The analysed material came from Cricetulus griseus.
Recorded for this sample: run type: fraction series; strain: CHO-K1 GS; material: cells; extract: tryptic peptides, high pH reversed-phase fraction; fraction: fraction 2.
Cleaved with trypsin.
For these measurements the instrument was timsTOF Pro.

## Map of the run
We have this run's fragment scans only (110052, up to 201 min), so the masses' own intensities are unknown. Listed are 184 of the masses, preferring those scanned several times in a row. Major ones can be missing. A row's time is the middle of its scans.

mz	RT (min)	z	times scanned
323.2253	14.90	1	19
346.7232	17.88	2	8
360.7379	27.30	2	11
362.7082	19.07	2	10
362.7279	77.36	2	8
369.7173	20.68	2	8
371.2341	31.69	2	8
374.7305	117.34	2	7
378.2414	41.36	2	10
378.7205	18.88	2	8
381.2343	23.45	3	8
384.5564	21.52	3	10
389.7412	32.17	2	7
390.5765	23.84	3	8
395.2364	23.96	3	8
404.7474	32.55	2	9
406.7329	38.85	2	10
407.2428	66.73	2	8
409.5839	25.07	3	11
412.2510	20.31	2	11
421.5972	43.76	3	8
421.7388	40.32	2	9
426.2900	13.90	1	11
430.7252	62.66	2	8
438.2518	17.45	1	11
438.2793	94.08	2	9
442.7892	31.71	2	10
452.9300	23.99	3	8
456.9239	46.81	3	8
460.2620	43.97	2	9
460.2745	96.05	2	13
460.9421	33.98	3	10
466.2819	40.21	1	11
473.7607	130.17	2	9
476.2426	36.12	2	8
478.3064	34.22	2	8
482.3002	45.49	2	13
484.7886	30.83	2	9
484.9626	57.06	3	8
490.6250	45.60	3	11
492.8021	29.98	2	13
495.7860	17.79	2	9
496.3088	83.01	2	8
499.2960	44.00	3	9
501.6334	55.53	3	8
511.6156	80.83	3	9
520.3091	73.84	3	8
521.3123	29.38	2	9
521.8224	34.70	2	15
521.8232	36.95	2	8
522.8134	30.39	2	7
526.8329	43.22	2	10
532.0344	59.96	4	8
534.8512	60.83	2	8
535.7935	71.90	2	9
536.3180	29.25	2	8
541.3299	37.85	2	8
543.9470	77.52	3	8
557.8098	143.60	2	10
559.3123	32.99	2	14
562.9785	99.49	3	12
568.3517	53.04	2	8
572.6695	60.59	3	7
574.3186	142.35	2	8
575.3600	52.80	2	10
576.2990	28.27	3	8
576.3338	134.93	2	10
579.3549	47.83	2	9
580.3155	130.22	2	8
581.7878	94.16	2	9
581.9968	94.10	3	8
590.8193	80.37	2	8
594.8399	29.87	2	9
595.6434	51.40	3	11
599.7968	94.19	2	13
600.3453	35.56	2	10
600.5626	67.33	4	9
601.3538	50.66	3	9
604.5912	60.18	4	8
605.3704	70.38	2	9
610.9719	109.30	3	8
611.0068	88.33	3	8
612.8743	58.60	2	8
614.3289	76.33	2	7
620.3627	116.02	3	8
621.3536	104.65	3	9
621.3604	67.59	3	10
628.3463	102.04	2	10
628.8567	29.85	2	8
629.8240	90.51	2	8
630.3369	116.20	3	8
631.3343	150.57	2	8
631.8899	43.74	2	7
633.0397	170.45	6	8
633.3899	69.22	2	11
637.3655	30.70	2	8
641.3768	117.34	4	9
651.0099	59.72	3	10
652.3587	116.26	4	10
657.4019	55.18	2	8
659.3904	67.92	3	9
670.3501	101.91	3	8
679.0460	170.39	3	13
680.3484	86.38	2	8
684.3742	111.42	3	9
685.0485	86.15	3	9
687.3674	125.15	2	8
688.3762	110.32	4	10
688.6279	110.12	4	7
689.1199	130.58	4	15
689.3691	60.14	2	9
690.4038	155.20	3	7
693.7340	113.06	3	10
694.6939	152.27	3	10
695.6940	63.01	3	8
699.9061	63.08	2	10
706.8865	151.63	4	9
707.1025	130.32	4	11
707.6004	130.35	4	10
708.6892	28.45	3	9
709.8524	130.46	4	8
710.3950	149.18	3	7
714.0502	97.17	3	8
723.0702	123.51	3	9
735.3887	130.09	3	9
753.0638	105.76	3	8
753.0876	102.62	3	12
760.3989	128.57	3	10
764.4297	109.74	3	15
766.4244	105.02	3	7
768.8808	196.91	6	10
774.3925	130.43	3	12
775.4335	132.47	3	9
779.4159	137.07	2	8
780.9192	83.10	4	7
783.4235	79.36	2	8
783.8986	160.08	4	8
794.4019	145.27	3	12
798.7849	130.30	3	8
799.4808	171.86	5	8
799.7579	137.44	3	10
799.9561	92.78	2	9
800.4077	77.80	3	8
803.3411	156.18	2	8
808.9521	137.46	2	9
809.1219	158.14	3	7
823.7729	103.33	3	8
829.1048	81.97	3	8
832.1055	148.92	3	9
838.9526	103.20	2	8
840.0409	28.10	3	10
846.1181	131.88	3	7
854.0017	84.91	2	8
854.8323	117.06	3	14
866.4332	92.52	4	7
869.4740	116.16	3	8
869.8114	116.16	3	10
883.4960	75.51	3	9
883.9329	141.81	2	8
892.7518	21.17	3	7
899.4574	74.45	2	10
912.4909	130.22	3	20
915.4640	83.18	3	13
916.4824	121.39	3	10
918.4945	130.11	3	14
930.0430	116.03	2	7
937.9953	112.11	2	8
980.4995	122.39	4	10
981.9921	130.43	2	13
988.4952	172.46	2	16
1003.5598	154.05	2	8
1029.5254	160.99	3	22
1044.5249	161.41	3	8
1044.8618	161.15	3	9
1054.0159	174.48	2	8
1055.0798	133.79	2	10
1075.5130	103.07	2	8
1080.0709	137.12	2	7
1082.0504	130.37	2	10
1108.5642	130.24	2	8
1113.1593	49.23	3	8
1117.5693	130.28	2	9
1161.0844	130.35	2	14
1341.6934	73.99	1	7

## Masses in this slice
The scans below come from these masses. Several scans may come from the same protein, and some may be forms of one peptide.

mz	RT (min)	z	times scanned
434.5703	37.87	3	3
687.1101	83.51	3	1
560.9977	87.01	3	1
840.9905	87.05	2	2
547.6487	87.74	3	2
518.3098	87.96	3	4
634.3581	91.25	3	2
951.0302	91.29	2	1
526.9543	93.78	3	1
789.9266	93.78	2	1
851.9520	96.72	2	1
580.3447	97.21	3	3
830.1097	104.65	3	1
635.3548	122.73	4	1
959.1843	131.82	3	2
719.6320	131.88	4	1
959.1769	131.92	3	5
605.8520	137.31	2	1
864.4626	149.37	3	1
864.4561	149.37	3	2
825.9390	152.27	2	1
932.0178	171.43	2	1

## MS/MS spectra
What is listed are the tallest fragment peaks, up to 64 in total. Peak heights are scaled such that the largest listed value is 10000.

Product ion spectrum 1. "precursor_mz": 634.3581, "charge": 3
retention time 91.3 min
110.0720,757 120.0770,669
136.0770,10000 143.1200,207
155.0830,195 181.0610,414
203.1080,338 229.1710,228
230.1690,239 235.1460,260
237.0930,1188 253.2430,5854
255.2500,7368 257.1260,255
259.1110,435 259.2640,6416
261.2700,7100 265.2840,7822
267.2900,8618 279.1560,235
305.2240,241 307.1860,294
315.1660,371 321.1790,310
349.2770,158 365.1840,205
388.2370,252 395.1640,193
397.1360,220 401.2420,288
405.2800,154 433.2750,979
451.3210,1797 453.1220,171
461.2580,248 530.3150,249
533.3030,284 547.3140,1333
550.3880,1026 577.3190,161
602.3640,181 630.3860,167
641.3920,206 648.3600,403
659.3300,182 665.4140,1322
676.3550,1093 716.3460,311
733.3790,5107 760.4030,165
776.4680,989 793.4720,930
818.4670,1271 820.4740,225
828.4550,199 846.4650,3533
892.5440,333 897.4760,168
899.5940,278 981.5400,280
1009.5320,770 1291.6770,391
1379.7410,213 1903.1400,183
What each peak is:
451.32 → y1+ +K(+304.21)
550.39 → y2+ +V
665.41 → y3+ +D
793.47 → y4+ +Q
892.54 → y5+ +V
433.28 → b1+ +(+304.21)-Q
547.31 → b2+ +N
676.36 → b3+ +E
733.38 → b4+ +G
846.47 → b5+ +I
1009.53 → b6+ +Y
388.24 → y4-H2O++
659.33 → b3-NH3+
716.35 → b4-NH3+
828.46 → b5-H2O+
405.28 → a1+
648.36 → a3+
818.47 → a5+
136.08 → imm Y
Peptide candidates: {"(+304.21)-QNEGIYVQDVK(+304.21)": "99%"}
Source protein: Major vault protein (Mvp, A0A9J7JHQ7)

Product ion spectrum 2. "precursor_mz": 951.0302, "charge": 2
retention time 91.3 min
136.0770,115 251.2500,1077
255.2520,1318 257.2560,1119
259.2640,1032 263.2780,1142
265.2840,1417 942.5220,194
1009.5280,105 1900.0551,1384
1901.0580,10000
What each peak is:
1009.53 → b6+
942.52 → parent-NH3++
1901.06 → parent+
136.08 → imm Y
Peptide candidates: {"(+304.21)-QNEGIYVQDVK(+304.21)": "60%"}
Source protein: Major vault protein (Mvp, A0A9J7JHQ7), if the peptide is right

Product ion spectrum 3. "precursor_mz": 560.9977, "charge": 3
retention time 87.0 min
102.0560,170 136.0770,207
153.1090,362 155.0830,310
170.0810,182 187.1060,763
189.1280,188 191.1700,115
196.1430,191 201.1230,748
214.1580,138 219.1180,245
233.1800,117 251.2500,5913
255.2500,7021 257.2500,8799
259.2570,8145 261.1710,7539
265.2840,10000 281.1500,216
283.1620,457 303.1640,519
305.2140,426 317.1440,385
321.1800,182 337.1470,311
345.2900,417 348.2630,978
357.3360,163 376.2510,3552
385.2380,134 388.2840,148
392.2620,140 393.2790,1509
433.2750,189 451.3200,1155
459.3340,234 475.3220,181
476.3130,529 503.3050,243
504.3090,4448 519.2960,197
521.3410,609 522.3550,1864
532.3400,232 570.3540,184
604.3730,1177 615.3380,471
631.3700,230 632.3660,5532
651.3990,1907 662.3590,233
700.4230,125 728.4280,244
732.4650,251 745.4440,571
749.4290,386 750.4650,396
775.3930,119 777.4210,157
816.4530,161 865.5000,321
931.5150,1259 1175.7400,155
What each peak is:
451.32 → y1+ +K(+304.21)
522.36 → y2+ +A
651.40 → y3+ +E
750.47 → y4+ +V
865.50 → y5+ +D
376.25 → b1+ +(+304.21)-A
504.31 → b2+ +Q
632.37 → b3+ +Q
745.44 → b4+ +L
931.52 → b6+ +AD
732.47 → y4-H2O+
615.34 → b3-NH3+
728.43 → b4-NH3+
476.31 → a2+
604.37 → a3+
102.06 → imm E
305.21 → whole tag
Peptide candidates: {"(+304.21)-AQQLADVEAK(+304.21)": "99%"}
Source protein: Major vault protein (Mvp, A0A9J7JHQ7)

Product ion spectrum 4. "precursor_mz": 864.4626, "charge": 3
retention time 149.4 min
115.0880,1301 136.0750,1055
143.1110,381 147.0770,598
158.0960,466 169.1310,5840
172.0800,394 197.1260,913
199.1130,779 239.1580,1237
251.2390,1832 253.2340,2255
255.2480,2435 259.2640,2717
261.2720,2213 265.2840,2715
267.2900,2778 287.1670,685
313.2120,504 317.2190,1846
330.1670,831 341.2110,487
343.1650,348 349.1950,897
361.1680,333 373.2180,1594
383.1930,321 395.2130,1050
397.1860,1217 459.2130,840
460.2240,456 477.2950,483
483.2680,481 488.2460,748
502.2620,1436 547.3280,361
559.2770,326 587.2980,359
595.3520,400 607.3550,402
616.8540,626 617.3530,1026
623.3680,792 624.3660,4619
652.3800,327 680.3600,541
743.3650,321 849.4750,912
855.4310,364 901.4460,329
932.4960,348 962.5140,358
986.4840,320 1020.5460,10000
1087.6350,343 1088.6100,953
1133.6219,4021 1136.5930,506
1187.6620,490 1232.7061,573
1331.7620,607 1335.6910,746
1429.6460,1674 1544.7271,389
What each peak is:
330.17 → y3+ +PVD
459.21 → y4+ +E
477.30 → b2+ +(+304.21)-AT
624.37 → b3+ +F
849.48 → b5+ +PQ
1020.55 → b7+ +NG
1133.62 → b8+ +L
1232.71 → b9+ +V
1331.76 → b10+ +V
Peptide candidates: {"(+304.21)-ATFPQNGLVVSSVDVQSVEPVD": "90%"}
Source protein: Major vault protein (Mvp, A0A9J7JHQ7)

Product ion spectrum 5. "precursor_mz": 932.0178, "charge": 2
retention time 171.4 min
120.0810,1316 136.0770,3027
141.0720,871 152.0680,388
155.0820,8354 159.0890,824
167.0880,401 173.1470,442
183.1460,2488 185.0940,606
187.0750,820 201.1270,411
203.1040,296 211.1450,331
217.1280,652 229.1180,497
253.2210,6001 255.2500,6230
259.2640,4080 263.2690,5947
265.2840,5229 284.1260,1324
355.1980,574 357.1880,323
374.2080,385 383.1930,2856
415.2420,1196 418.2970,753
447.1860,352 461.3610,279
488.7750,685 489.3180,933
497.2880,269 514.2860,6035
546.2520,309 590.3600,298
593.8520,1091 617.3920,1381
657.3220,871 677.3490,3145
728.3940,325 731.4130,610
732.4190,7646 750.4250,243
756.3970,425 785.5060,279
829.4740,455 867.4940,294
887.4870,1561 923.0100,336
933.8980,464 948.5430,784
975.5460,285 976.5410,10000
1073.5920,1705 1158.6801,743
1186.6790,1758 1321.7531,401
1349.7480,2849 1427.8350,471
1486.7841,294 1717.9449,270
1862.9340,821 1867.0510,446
What each peak is:
514.29 → y5+
677.35 → y6+ +Y
887.49 → y8+ +PL
418.30 → b1+ +(+304.21)-L
617.39 → b3+ +AQ
732.42 → b4+ +D
829.47 → b5+ +P
976.54 → b6+ +F
1073.59 → b7+ +P
1186.68 → b8+ +L
1349.75 → b9+ +Y
1486.78 → b11-NH3+
948.54 → a6+
1158.68 → a8+
1321.75 → a9+
923.01 → parent-H2O++
284.13 → int(PGE)
374.21 → int(PLY)
383.19 → int(PGEV)
447.19 → int(YPGE)
657.32 → int(PLYPGE)
120.08 → imm F
136.08 → imm Y
Peptide candidates: {"(+304.21)-LAQDPFPLYPGEVL": "99%"}
Source protein: Major vault protein (Mvp, A0A9J7JHQ7)

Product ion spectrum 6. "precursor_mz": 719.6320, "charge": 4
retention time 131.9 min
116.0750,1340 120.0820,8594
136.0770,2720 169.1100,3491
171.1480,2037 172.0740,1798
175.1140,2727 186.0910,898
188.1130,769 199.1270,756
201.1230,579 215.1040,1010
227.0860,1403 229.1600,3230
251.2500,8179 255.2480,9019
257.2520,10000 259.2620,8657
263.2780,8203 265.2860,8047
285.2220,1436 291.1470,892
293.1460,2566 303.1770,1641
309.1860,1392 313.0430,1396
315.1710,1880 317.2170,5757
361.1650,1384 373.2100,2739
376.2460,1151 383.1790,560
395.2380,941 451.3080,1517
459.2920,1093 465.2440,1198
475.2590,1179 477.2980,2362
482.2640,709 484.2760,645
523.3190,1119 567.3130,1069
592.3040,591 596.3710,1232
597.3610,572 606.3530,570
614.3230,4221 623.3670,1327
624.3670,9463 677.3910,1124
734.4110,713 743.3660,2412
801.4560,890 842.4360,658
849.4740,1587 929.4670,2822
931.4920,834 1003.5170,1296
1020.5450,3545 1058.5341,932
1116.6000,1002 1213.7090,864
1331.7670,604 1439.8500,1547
Relative to scan 4, this peptide measures about 284.13 Da heavier. Recurring here: that scan's b2+, b3+, b5+, b7+ and b10+.
What each peak is:
303.18 → y2+ +QR
614.32 → y5+ +PVD
743.37 → y6+ +E
842.44 → y7+ +V
929.47 → y8+ +S
376.25 → b1+ +(+304.21)-A
477.30 → b2+ +T
624.37 → b3+ +F
849.47 → b5+ +PQ
1020.55 → b7+ +NG
1331.77 → b10+ +LVV
459.29 → b2-H2O+
606.35 → b3-H2O+
1003.52 → b7-NH3+
1116.60 → b8-NH3+
596.37 → a3+
373.21 → int(VVSS)
120.08 → imm F
Peptide candidates: {"(+304.21)-ATFPQNGLVVSSVDVQSVEPVDQR": "90%"}
Source protein: Major vault protein (Mvp, A0A9J7JHQ7)

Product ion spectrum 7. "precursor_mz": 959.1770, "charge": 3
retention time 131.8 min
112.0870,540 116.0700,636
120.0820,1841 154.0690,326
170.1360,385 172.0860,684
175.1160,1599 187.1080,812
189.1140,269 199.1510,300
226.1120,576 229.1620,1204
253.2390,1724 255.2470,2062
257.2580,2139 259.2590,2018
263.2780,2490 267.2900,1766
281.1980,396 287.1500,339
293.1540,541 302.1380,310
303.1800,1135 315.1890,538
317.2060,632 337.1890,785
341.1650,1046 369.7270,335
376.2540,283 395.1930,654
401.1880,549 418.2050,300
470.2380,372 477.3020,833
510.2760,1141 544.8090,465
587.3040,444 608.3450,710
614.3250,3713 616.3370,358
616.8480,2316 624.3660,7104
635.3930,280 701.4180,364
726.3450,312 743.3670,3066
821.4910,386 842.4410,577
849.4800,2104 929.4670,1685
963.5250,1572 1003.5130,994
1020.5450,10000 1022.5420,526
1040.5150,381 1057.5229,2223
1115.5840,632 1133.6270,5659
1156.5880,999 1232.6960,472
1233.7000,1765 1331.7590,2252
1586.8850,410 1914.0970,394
The same neutral mass as scan 6, at another charge and at about the same time. Recurring here: scan 6's b5+, b7+, b10+, y2+, y5+, y6+, y7+ and y8+.
What each peak is:
175.12 → y1+ +R
303.18 → y2+ +Q
418.21 → y3+ +D
614.33 → y5+ +PV
743.37 → y6+ +E
842.44 → y7+ +V
929.47 → y8+ +S
1057.52 → y9+ +Q
1156.59 → y10+ +V
376.25 → b1+ +(+304.21)-A
477.30 → b2+ +T
624.37 → b3+ +F
849.48 → b5+ +PQ
963.53 → b6+ +N
1020.55 → b7+ +G
1133.63 → b8+ +L
1232.70 → b9+ +V
1331.76 → b10+ +V
726.35 → y6-NH3+
1040.52 → y9-NH3+
1003.51 → b7-NH3+
1586.89 → b13-H2O+
187.11 → int(VS)
112.09 → imm R-NH3
120.08 → imm F
Peptide candidates: {"(+304.21)-ATFPQNGLVVSSVDVQSVEPVDQR": "99%"}
Source protein: Major vault protein (Mvp, A0A9J7JHQ7)

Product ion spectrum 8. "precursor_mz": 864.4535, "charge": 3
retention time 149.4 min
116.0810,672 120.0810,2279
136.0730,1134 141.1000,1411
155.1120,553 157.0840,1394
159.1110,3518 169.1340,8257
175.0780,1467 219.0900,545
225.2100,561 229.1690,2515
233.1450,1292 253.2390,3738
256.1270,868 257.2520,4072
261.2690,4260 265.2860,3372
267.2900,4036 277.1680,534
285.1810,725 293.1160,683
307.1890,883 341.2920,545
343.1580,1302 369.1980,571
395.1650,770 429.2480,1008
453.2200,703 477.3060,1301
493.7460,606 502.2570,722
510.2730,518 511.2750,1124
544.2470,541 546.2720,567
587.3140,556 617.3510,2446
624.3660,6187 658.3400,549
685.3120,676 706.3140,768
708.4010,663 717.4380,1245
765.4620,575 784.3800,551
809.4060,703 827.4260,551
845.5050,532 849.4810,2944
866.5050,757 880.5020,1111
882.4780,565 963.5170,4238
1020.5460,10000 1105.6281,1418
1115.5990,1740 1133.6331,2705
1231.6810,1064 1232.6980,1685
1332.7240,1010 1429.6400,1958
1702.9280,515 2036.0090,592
The same precursor as scan 4 and at about the same time. Recurring here: that scan's b2+, b3+, b5+, b7+, b8+ and b9+.
What each peak is:
477.31 → b2+ +(+304.21)-AT
624.37 → b3+ +F
849.48 → b5+ +PQ
963.52 → b6+ +N
1020.55 → b7+ +G
1133.63 → b8+ +L
1232.70 → b9+ +V
1702.93 → b14-NH3+
1105.63 → a8+
120.08 → imm F
Peptide candidates: {"(+304.21)-ATFPQNGLVVSSVDVQSVEPVD": "85%"}
Source protein: Major vault protein (Mvp, A0A9J7JHQ7)

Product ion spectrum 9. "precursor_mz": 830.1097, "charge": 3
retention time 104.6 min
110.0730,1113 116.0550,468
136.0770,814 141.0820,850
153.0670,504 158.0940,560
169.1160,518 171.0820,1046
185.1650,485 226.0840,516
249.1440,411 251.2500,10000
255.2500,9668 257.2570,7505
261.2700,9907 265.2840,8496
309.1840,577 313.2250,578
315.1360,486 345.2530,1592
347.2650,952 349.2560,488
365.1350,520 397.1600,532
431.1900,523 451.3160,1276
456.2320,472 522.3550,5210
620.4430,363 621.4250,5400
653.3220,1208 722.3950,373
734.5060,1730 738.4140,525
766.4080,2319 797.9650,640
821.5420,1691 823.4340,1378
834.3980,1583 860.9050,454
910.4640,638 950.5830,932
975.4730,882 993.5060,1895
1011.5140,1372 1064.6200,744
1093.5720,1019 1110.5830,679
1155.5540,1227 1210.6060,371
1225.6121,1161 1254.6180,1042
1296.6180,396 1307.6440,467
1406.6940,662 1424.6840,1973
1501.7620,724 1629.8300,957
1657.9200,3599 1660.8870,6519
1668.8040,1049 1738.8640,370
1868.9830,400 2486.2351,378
What each peak is:
451.32 → y1+ +K(+304.21)
522.36 → y2+ +A
621.43 → y3+ +V
734.51 → y4+ +I
821.54 → y5+ +S
950.58 → y6+ +E
1064.62 → y7+ +N
653.32 → b3+ +(+304.21)-TC(+57.02)S
766.41 → b4+ +I
823.43 → b5+ +G
910.46 → b6+ +S
1011.51 → b7+ +T
1110.58 → b8+ +V
1225.61 → b9+ +D
1424.68 → b11+ +QA
993.51 → b7-H2O+
1406.69 → b11-H2O+
738.41 → a4+
Peptide candidates: {"(+304.21)-TC(+57.02)SIGSTVDQANESIVAK(+304.21)": "99%"}
Source protein: Rac GTPase-activating protein 1 (Racgap1, G3HX62)

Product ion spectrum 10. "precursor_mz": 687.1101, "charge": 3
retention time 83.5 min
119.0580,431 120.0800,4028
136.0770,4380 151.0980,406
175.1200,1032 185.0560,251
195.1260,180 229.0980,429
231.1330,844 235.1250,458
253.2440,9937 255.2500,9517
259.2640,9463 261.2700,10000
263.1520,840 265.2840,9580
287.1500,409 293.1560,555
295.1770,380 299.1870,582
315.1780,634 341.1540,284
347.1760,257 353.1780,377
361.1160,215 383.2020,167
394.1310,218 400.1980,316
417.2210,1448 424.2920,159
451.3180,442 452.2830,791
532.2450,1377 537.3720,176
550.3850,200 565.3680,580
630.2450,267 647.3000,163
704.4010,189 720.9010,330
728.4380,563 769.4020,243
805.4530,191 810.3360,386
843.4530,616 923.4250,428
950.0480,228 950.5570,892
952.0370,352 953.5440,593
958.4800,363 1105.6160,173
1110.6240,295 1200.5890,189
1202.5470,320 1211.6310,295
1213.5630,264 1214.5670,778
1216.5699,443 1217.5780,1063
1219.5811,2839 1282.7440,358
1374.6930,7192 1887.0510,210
What each peak is: none
Peptide candidates: not identified

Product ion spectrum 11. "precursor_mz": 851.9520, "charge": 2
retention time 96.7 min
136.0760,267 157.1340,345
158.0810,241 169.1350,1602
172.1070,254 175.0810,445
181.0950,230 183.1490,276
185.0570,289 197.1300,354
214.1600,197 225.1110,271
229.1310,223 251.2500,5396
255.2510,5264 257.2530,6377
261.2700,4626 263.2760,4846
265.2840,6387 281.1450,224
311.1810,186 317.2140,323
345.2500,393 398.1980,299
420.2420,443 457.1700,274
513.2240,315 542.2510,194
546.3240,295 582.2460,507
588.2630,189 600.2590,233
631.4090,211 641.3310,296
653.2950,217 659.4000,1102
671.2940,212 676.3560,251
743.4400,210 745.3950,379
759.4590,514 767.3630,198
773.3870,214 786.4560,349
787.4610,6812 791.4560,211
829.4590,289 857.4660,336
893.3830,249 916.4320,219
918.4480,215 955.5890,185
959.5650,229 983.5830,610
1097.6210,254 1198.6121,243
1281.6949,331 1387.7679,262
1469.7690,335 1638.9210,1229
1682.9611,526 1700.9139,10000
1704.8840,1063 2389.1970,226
What each peak is:
916.43 → y9+
546.32 → b3+ +(+304.21)-SGP
659.40 → b4+ +L
787.46 → b5+ +Q
983.58 → b7+ +PV
1097.62 → b8+ +N
588.26 → y6-H2O+
631.41 → a4+
955.59 → a7+
Peptide candidates: {"(+304.21)-SGPLQPVNSDSALN": "60%"}
Source protein: Rac GTPase-activating protein 1 (Racgap1, G3HX62), if the peptide is right

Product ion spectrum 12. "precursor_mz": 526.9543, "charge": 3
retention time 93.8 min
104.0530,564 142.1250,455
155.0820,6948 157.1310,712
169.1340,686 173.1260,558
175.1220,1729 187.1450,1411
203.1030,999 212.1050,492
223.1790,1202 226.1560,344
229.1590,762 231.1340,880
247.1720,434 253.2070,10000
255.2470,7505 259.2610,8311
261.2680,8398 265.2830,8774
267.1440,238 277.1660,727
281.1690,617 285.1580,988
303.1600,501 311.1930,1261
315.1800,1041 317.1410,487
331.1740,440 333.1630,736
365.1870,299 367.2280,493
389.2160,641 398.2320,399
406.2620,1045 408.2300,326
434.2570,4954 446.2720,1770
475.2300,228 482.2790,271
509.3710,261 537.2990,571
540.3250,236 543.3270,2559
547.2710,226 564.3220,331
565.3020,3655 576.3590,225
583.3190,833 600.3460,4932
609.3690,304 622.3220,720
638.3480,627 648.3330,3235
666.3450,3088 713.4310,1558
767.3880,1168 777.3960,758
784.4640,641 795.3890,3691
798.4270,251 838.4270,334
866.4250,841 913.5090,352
What each peak is:
446.27 → y4+
543.33 → y5+ +P
600.35 → y6+ +G
713.43 → y7+ +L
784.46 → y8+ +A
913.51 → y9+ +E
434.26 → b1+ +(+304.21)-E
565.30 → b2+ +M
666.35 → b3+ +T
795.39 → b4+ +E
866.43 → b5+ +A
583.32 → y6-NH3+
648.33 → b3-H2O+
406.26 → a1+
537.30 → a2+
638.35 → a3+
767.39 → a4+
838.43 → a5+
212.11 → int(GPG)
104.05 → imm M
Peptide candidates: {"(+304.21)-EMTEALGPGTIR": "99%"}
Source protein: Major vault protein (Mvp, A0A9J7JHQ7)

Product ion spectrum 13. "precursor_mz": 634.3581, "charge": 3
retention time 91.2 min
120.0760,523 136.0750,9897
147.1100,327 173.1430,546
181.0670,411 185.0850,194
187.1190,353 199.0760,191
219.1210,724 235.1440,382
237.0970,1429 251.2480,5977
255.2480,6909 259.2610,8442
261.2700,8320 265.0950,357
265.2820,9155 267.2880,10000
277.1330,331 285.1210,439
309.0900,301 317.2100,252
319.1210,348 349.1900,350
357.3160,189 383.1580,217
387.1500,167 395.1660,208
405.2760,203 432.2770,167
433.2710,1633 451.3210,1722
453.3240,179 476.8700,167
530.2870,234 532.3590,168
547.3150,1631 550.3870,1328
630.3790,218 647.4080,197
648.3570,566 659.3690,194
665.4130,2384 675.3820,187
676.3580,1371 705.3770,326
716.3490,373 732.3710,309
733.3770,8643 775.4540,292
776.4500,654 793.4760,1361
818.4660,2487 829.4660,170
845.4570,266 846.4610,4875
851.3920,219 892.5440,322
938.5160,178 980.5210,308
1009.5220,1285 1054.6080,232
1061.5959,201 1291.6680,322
Same precursor as scan 1 and at about the same time. The peaks in common include scan 1's b4+, b5+, b6+, y1+, y2+, y3+, y4+ and y5+.
What each peak is:
451.32 → y1+ +K(+304.21)
550.39 → y2+ +V
665.41 → y3+ +D
793.48 → y4+ +Q
892.54 → y5+ +V
433.27 → b1+ +(+304.21)-Q
547.32 → b2+ +N
676.36 → b3+ +E
733.38 → b4+ +G
846.46 → b5+ +I
1009.52 → b6+ +Y
647.41 → y3-H2O+
775.45 → y4-H2O+
776.45 → y4-NH3+
530.29 → b2-NH3+
716.35 → b4-NH3+
405.28 → a1+
648.36 → a3+
818.47 → a5+
136.08 → imm Y
Peptide candidates: {"(+304.21)-QNEGIYVQDVK(+304.21)": "99%"}
Source protein: Major vault protein (Mvp, A0A9J7JHQ7)

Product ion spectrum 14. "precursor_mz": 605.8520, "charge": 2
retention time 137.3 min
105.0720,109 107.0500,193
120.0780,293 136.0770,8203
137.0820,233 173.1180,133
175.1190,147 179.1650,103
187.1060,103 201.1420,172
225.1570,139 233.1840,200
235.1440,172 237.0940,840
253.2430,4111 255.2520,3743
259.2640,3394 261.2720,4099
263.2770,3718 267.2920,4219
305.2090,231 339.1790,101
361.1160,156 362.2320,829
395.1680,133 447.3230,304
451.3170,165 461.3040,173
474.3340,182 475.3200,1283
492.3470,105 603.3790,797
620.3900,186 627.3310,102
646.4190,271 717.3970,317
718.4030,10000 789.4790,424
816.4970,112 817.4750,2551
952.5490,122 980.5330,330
What each peak is:
362.23 → b1+ +(+304.21)-G
475.32 → b2+ +I
603.38 → b3+ +Q
718.40 → b4+ +D
817.48 → b5+ +V
980.53 → b6+ +Y
447.32 → a2+
789.48 → a5+
136.08 → imm Y
137.08 → imm Y isotope
Peptide candidates: {"(+304.21)-GIQDVYVL": "95%"}
Source protein: Major vault protein (Mvp, A0A9J7JHQ7)

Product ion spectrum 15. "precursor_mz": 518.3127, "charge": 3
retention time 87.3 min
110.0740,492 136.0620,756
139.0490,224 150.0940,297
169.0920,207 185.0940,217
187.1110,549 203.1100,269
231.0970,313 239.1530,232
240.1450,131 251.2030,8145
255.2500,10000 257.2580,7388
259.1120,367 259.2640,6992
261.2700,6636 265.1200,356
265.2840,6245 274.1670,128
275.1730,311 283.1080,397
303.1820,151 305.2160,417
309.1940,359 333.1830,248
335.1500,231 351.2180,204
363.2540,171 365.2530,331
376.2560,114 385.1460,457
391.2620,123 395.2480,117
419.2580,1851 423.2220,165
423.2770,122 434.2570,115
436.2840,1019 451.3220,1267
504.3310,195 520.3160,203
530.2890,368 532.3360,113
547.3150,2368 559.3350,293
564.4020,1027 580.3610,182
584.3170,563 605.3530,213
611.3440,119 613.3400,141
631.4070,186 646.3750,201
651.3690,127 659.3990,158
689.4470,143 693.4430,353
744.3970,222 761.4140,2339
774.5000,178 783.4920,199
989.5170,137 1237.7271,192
What each peak is:
451.32 → y1+ +K(+304.21)
564.40 → y2+ +I
693.44 → y3+ +E
303.18 → y5+++ +DV
419.26 → b1+ +(+304.21)-N
547.32 → b2+ +Q
646.38 → b3+ +V
761.41 → b4+ +D
989.52 → b6+ +VE
774.50 → y4-H2O+
559.34 → y7-NH3++
530.29 → b2-NH3+
744.40 → b4-NH3+
391.26 → a1+
305.22 → whole tag
Peptide candidates: {"(+304.21)-NQVDVEIK(+304.21)": "99%"}
Source protein: Rac GTPase-activating protein 1 (Racgap1, G3HX62)

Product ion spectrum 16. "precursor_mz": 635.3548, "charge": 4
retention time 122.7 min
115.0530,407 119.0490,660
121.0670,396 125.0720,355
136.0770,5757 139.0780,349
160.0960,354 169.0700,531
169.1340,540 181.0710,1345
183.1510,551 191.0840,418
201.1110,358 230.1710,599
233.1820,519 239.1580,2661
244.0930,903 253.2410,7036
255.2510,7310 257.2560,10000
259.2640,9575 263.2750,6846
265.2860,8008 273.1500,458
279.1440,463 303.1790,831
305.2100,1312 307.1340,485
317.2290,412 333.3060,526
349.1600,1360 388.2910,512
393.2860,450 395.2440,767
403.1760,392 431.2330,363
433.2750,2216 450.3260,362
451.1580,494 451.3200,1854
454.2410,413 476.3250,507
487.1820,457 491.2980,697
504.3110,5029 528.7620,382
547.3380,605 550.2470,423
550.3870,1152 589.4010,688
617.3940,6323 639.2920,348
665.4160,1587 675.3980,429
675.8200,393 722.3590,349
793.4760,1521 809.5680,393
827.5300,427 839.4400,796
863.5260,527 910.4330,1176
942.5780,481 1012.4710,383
Against scan 1, the neutral mass is about 637.34 Da heavier. Recurring here: that scan's b1+, y1+, y2+, y3+ and y4+.
What each peak is:
451.32 → y1+ +K(+304.21)
550.39 → y2+ +V
665.42 → y3+ +D
793.48 → y4+ +Q
433.28 → b1+ +(+304.21)-Q
504.31 → b2+ +A
617.39 → b3+ +I
827.53 → b5+ +PL
589.40 → a3+
487.18 → int(DQNE)
136.08 → imm Y
Peptide candidates: {"(+304.21)-QAIPLDQNEGIYVQDVK(+304.21)": "99%"}
Source protein: Major vault protein (Mvp, A0A9J7JHQ7)

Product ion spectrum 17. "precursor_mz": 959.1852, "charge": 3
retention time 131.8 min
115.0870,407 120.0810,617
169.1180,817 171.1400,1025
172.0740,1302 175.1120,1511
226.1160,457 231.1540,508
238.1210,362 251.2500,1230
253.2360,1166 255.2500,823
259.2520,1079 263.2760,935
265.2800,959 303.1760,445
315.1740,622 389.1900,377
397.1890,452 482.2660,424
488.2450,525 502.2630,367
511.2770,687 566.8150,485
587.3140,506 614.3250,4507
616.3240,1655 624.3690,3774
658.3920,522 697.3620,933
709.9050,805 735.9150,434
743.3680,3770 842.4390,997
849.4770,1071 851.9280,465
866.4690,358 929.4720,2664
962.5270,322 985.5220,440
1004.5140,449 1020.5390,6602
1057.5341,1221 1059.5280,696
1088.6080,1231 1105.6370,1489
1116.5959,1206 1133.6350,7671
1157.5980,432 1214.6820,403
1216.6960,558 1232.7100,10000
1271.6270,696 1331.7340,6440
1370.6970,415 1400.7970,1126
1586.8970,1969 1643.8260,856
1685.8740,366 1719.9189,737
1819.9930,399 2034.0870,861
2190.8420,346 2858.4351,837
The same precursor as scan 7 and at about the same time. Shared peaks include that scan's b8+, b9+, y2+, y5+, y6+, y7+, y8+ and y9+.
What each peak is:
303.18 → y2+ +QR
614.33 → y5+ +PVD
743.37 → y6+ +E
842.44 → y7+ +V
929.47 → y8+ +S
1057.53 → y9+ +Q
1271.63 → y11+ +DV
1370.70 → y12+ +V
1643.83 → y15+ +VSS
624.37 → b3+ +(+304.21)-ATF
849.48 → b5+ +PQ
1020.54 → b7+ +NG
1133.64 → b8+ +L
1232.71 → b9+ +V
1719.92 → b14+
2034.09 → b17+ +VQS
1116.60 → b8-NH3+
1214.68 → b9-H2O+
1400.80 → b11-H2O+
1586.90 → b13-H2O+
1105.64 → a8+
172.07 → int(NG)
120.08 → imm F
Peptide candidates: {"(+304.21)-ATFPQNGLVVSSVDVQSVEPVDQR": "90%"}
Source protein: Major vault protein (Mvp, A0A9J7JHQ7)

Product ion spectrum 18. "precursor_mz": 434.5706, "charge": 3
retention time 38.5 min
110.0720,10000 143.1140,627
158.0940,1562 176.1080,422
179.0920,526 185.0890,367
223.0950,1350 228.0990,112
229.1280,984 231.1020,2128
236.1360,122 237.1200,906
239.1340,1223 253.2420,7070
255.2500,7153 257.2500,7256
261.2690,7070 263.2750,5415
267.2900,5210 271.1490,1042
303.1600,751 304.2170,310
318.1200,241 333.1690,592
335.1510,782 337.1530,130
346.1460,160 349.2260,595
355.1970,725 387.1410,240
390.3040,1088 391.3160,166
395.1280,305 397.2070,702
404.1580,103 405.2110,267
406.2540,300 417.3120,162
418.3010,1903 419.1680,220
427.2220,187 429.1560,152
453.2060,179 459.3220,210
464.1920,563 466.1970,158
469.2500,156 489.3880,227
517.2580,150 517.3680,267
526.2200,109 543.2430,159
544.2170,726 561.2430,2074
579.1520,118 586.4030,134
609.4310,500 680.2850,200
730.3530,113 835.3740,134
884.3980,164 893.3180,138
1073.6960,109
What each peak is:
335.15 → y2+ +C(+57.02)R
464.19 → y3+ +E
561.24 → y4+ +P
884.40 → y7+ +VSH
418.30 → b1+ +(+304.21)-L
517.37 → b2+ +V
158.09 → y1-NH3+
318.12 → y2-NH3+
543.24 → y4-H2O+
544.22 → y4-NH3+
680.29 → y5-H2O+
390.30 → a1+
110.07 → imm H
Peptide candidates: {"(+304.21)-LVSHPEC(+57.02)R": "99%"}
Source protein: Rac GTPase-activating protein 1 (Racgap1, G3HX62)

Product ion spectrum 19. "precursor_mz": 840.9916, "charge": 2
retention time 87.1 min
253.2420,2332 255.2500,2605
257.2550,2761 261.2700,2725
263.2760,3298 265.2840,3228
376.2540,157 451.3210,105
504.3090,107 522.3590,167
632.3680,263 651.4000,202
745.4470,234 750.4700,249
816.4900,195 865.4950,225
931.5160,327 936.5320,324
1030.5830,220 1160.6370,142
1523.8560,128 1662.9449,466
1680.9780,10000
The same neutral mass as scan 3, in a different charge state and at about the same time. Shared peaks include that scan's b3+, b4+, b6+, y1+, y2+, y3+, y4+ and y5+.
What each peak is:
451.32 → y1+ +K(+304.21)
522.36 → y2+ +A
651.40 → y3+ +E
750.47 → y4+ +V
865.50 → y5+ +D
936.53 → y6+ +A
376.25 → b1+ +(+304.21)-A
504.31 → b2+ +Q
632.37 → b3+ +Q
745.45 → b4+ +L
816.49 → b5+ +A
931.52 → b6+ +D
1030.58 → b7+ +V
1160.64 → y8-NH3+
1680.98 → parent+
Peptide candidates: {"(+304.21)-AQQLADVEAK(+304.21)": "90%"}
Source protein: Major vault protein (Mvp, A0A9J7JHQ7)

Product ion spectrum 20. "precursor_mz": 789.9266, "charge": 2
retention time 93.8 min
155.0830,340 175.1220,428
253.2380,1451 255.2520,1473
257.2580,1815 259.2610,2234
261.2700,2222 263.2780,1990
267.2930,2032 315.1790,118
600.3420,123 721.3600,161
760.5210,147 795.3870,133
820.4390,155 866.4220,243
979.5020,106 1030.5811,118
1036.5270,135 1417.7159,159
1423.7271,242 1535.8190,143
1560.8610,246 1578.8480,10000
The same neutral mass as scan 12, in a different charge state and at about the same time. Recurring here: scan 12's b4+, b5+ and y6+.
What each peak is:
175.12 → y1+ +R
600.34 → y6+
795.39 → b4+
866.42 → b5+ +A
979.50 → b6+ +L
1036.53 → b7+ +G
1578.85 → parent+
Peptide candidates: {"(+304.21)-EMTEALGPGTIR": "90%"}
Source protein: Major vault protein (Mvp, A0A9J7JHQ7)

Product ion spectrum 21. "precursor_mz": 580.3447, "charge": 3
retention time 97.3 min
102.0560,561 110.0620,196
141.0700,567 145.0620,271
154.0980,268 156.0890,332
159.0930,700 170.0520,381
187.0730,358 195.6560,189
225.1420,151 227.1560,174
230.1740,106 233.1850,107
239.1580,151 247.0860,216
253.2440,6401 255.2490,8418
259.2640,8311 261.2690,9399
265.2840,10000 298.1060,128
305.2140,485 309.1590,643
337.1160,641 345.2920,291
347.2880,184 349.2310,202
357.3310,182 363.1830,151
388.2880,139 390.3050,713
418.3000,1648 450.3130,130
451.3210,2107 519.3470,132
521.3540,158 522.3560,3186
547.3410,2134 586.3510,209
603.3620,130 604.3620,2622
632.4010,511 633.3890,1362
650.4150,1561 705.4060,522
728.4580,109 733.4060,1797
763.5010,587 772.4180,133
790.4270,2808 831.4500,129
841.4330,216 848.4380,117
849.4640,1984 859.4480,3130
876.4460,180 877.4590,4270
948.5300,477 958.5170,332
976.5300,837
What each peak is:
451.32 → y1+ +K(+304.21)
522.36 → y2+ +A
650.42 → y3+ +Q
763.50 → y4+ +L
418.30 → b1+ +(+304.21)-I
547.34 → b2+ +E
604.36 → b3+ +G
733.41 → b4+ +E
790.43 → b5+ +G
877.46 → b6+ +S
976.53 → b7+ +V
632.40 → y3-H2O+
633.39 → y3-NH3+
586.35 → b3-H2O+
772.42 → b5-H2O+
859.45 → b6-H2O+
958.52 → b7-H2O+
390.31 → a1+
519.35 → a2+
705.41 → a4+
849.46 → a6+
948.53 → a7+
102.06 → imm E
305.21 → whole tag
Peptide candidates: {"(+304.21)-IEGEGSVLQAK(+304.21)": "99%"}
Source protein: Major vault protein (Mvp, A0A9J7JHQ7)

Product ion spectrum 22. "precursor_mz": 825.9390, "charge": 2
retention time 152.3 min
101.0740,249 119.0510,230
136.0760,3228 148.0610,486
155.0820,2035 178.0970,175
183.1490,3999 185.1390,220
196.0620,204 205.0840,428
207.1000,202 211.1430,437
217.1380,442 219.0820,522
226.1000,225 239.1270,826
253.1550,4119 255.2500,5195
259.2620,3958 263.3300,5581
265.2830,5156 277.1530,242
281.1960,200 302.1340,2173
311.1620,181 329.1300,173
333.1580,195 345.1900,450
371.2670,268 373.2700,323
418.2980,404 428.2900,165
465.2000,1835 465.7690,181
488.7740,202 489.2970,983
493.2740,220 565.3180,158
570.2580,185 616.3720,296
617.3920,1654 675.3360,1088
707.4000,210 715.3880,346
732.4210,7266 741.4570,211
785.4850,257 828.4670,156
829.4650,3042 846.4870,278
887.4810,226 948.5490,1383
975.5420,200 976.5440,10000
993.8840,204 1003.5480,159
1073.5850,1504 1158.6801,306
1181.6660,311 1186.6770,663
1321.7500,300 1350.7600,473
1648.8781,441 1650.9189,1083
Relative to scan 5, this peptide measures about 212.16 Da lighter. Shared peaks include that scan's b1+, b3+, b4+, b5+, b6+, b7+ and b8+. Shifted by that mass: that scan's y5+ to 302.13 (y3+ here), y6+ to 465.20 (y4+ here), y8+ to 675.34 (y6+ here).
What each peak is:
148.06 → y1+ +E
205.08 → y2+ +G
302.13 → y3+ +P
465.20 → y4+ +Y
675.34 → y6+ +PL
418.30 → b1+ +(+304.21)-L
617.39 → b3+ +AQ
732.42 → b4+ +D
829.47 → b5+ +P
976.54 → b6+ +F
1073.59 → b7+ +P
1186.68 → b8+ +L
715.39 → b4-NH3+
948.55 → a6+
1158.68 → a8+
155.08 → int(PG)
183.15 → int(PL-CO)
211.14 → int(PL)
277.15 → int(LY)
136.08 → imm Y
Peptide candidates: {"(+304.21)-LAQDPFPLYPGE": "99%"}
Source protein: Major vault protein (Mvp, A0A9J7JHQ7)

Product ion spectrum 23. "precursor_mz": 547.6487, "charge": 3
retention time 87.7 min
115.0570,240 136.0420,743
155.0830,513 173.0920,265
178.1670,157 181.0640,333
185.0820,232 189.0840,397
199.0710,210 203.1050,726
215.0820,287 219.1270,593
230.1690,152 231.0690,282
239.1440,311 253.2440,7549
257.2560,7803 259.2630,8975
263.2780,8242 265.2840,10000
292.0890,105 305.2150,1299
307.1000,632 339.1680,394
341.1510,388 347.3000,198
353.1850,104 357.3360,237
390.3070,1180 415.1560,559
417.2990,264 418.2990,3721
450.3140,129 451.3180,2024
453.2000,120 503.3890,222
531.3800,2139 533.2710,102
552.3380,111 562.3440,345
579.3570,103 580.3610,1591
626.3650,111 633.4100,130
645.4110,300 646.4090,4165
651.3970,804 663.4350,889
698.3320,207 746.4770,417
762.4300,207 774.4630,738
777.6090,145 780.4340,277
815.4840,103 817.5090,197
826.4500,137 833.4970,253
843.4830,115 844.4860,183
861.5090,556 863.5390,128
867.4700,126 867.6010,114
What each peak is:
451.32 → y1+ +K(+304.21)
580.36 → y2+ +E
651.40 → y3+ +A
780.43 → y4+ +E
867.47 → y5+ +S
418.30 → b1+ +(+304.21)-I
531.38 → b2+ +L
646.41 → b3+ +D
774.46 → b4+ +Q
562.34 → y2-H2O+
762.43 → y4-H2O+
843.48 → b5-H2O+
390.31 → a1+
503.39 → a2+
305.22 → whole tag
Peptide candidates: {"(+304.21)-ILDQSEAEK(+304.21)": "99%"}
Source protein: Major vault protein (Mvp, A0A9J7JHQ7)

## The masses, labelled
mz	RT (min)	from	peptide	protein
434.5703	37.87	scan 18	(+304.21)-LVSHPEC(+57.02)R	Racgap1
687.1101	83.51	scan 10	no label	-
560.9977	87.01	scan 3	(+304.21)-AQQLADVEAK(+304.21)	Mvp
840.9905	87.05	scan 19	(+304.21)-AQQLADVEAK(+304.21)	Mvp
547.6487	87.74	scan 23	(+304.21)-ILDQSEAEK(+304.21)	Mvp
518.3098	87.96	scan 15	(+304.21)-NQVDVEIK(+304.21)	Racgap1
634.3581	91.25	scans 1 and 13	(+304.21)-QNEGIYVQDVK(+304.21)	Mvp
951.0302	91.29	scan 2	(+304.21)-QNEGIYVQDVK(+304.21) (uncertain)	Mvp, if the peptide is right
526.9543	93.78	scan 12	(+304.21)-EMTEALGPGTIR	Mvp
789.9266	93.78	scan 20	(+304.21)-EMTEALGPGTIR	Mvp
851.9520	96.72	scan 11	(+304.21)-SGPLQPVNSDSALN (uncertain)	Racgap1, if the peptide is right
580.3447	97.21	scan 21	(+304.21)-IEGEGSVLQAK(+304.21)	Mvp
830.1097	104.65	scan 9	(+304.21)-TC(+57.02)SIGSTVDQANESIVAK(+304.21)	Racgap1
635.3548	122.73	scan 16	(+304.21)-QAIPLDQNEGIYVQDVK(+304.21)	Mvp
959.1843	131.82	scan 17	(+304.21)-ATFPQNGLVVSSVDVQSVEPVDQR	Mvp
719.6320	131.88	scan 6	(+304.21)-ATFPQNGLVVSSVDVQSVEPVDQR	Mvp
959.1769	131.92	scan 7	(+304.21)-ATFPQNGLVVSSVDVQSVEPVDQR	Mvp
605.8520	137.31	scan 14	(+304.21)-GIQDVYVL	Mvp
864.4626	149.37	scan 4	(+304.21)-ATFPQNGLVVSSVDVQSVEPVD	Mvp
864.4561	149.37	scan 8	(+304.21)-ATFPQNGLVVSSVDVQSVEPVD	Mvp
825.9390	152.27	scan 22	(+304.21)-LAQDPFPLYPGE	Mvp
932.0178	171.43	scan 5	(+304.21)-LAQDPFPLYPGEVL	Mvp

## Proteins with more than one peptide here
- Scans 1, 3, 4, 5, 6, 7, 8, 12, 13, 14, 16, 17, 19, 20, 21, 22 and 23: 11 peptides of Major vault protein (Mvp, A0A9J7JHQ7). These scans cover residues 92-105, 319-326, 378-394, 626-649, 693-701, 735-745, 784-793 and 797-808 of its 902 residues. Scan 2 may belong here too.
- Scans 9, 15 and 18: 3 peptides of Rac GTPase-activating protein 1 (Racgap1, G3HX62). These scans cover residues 78-85, 202-219 and 322-329 of its 628 residues. Scan 11 may belong here too.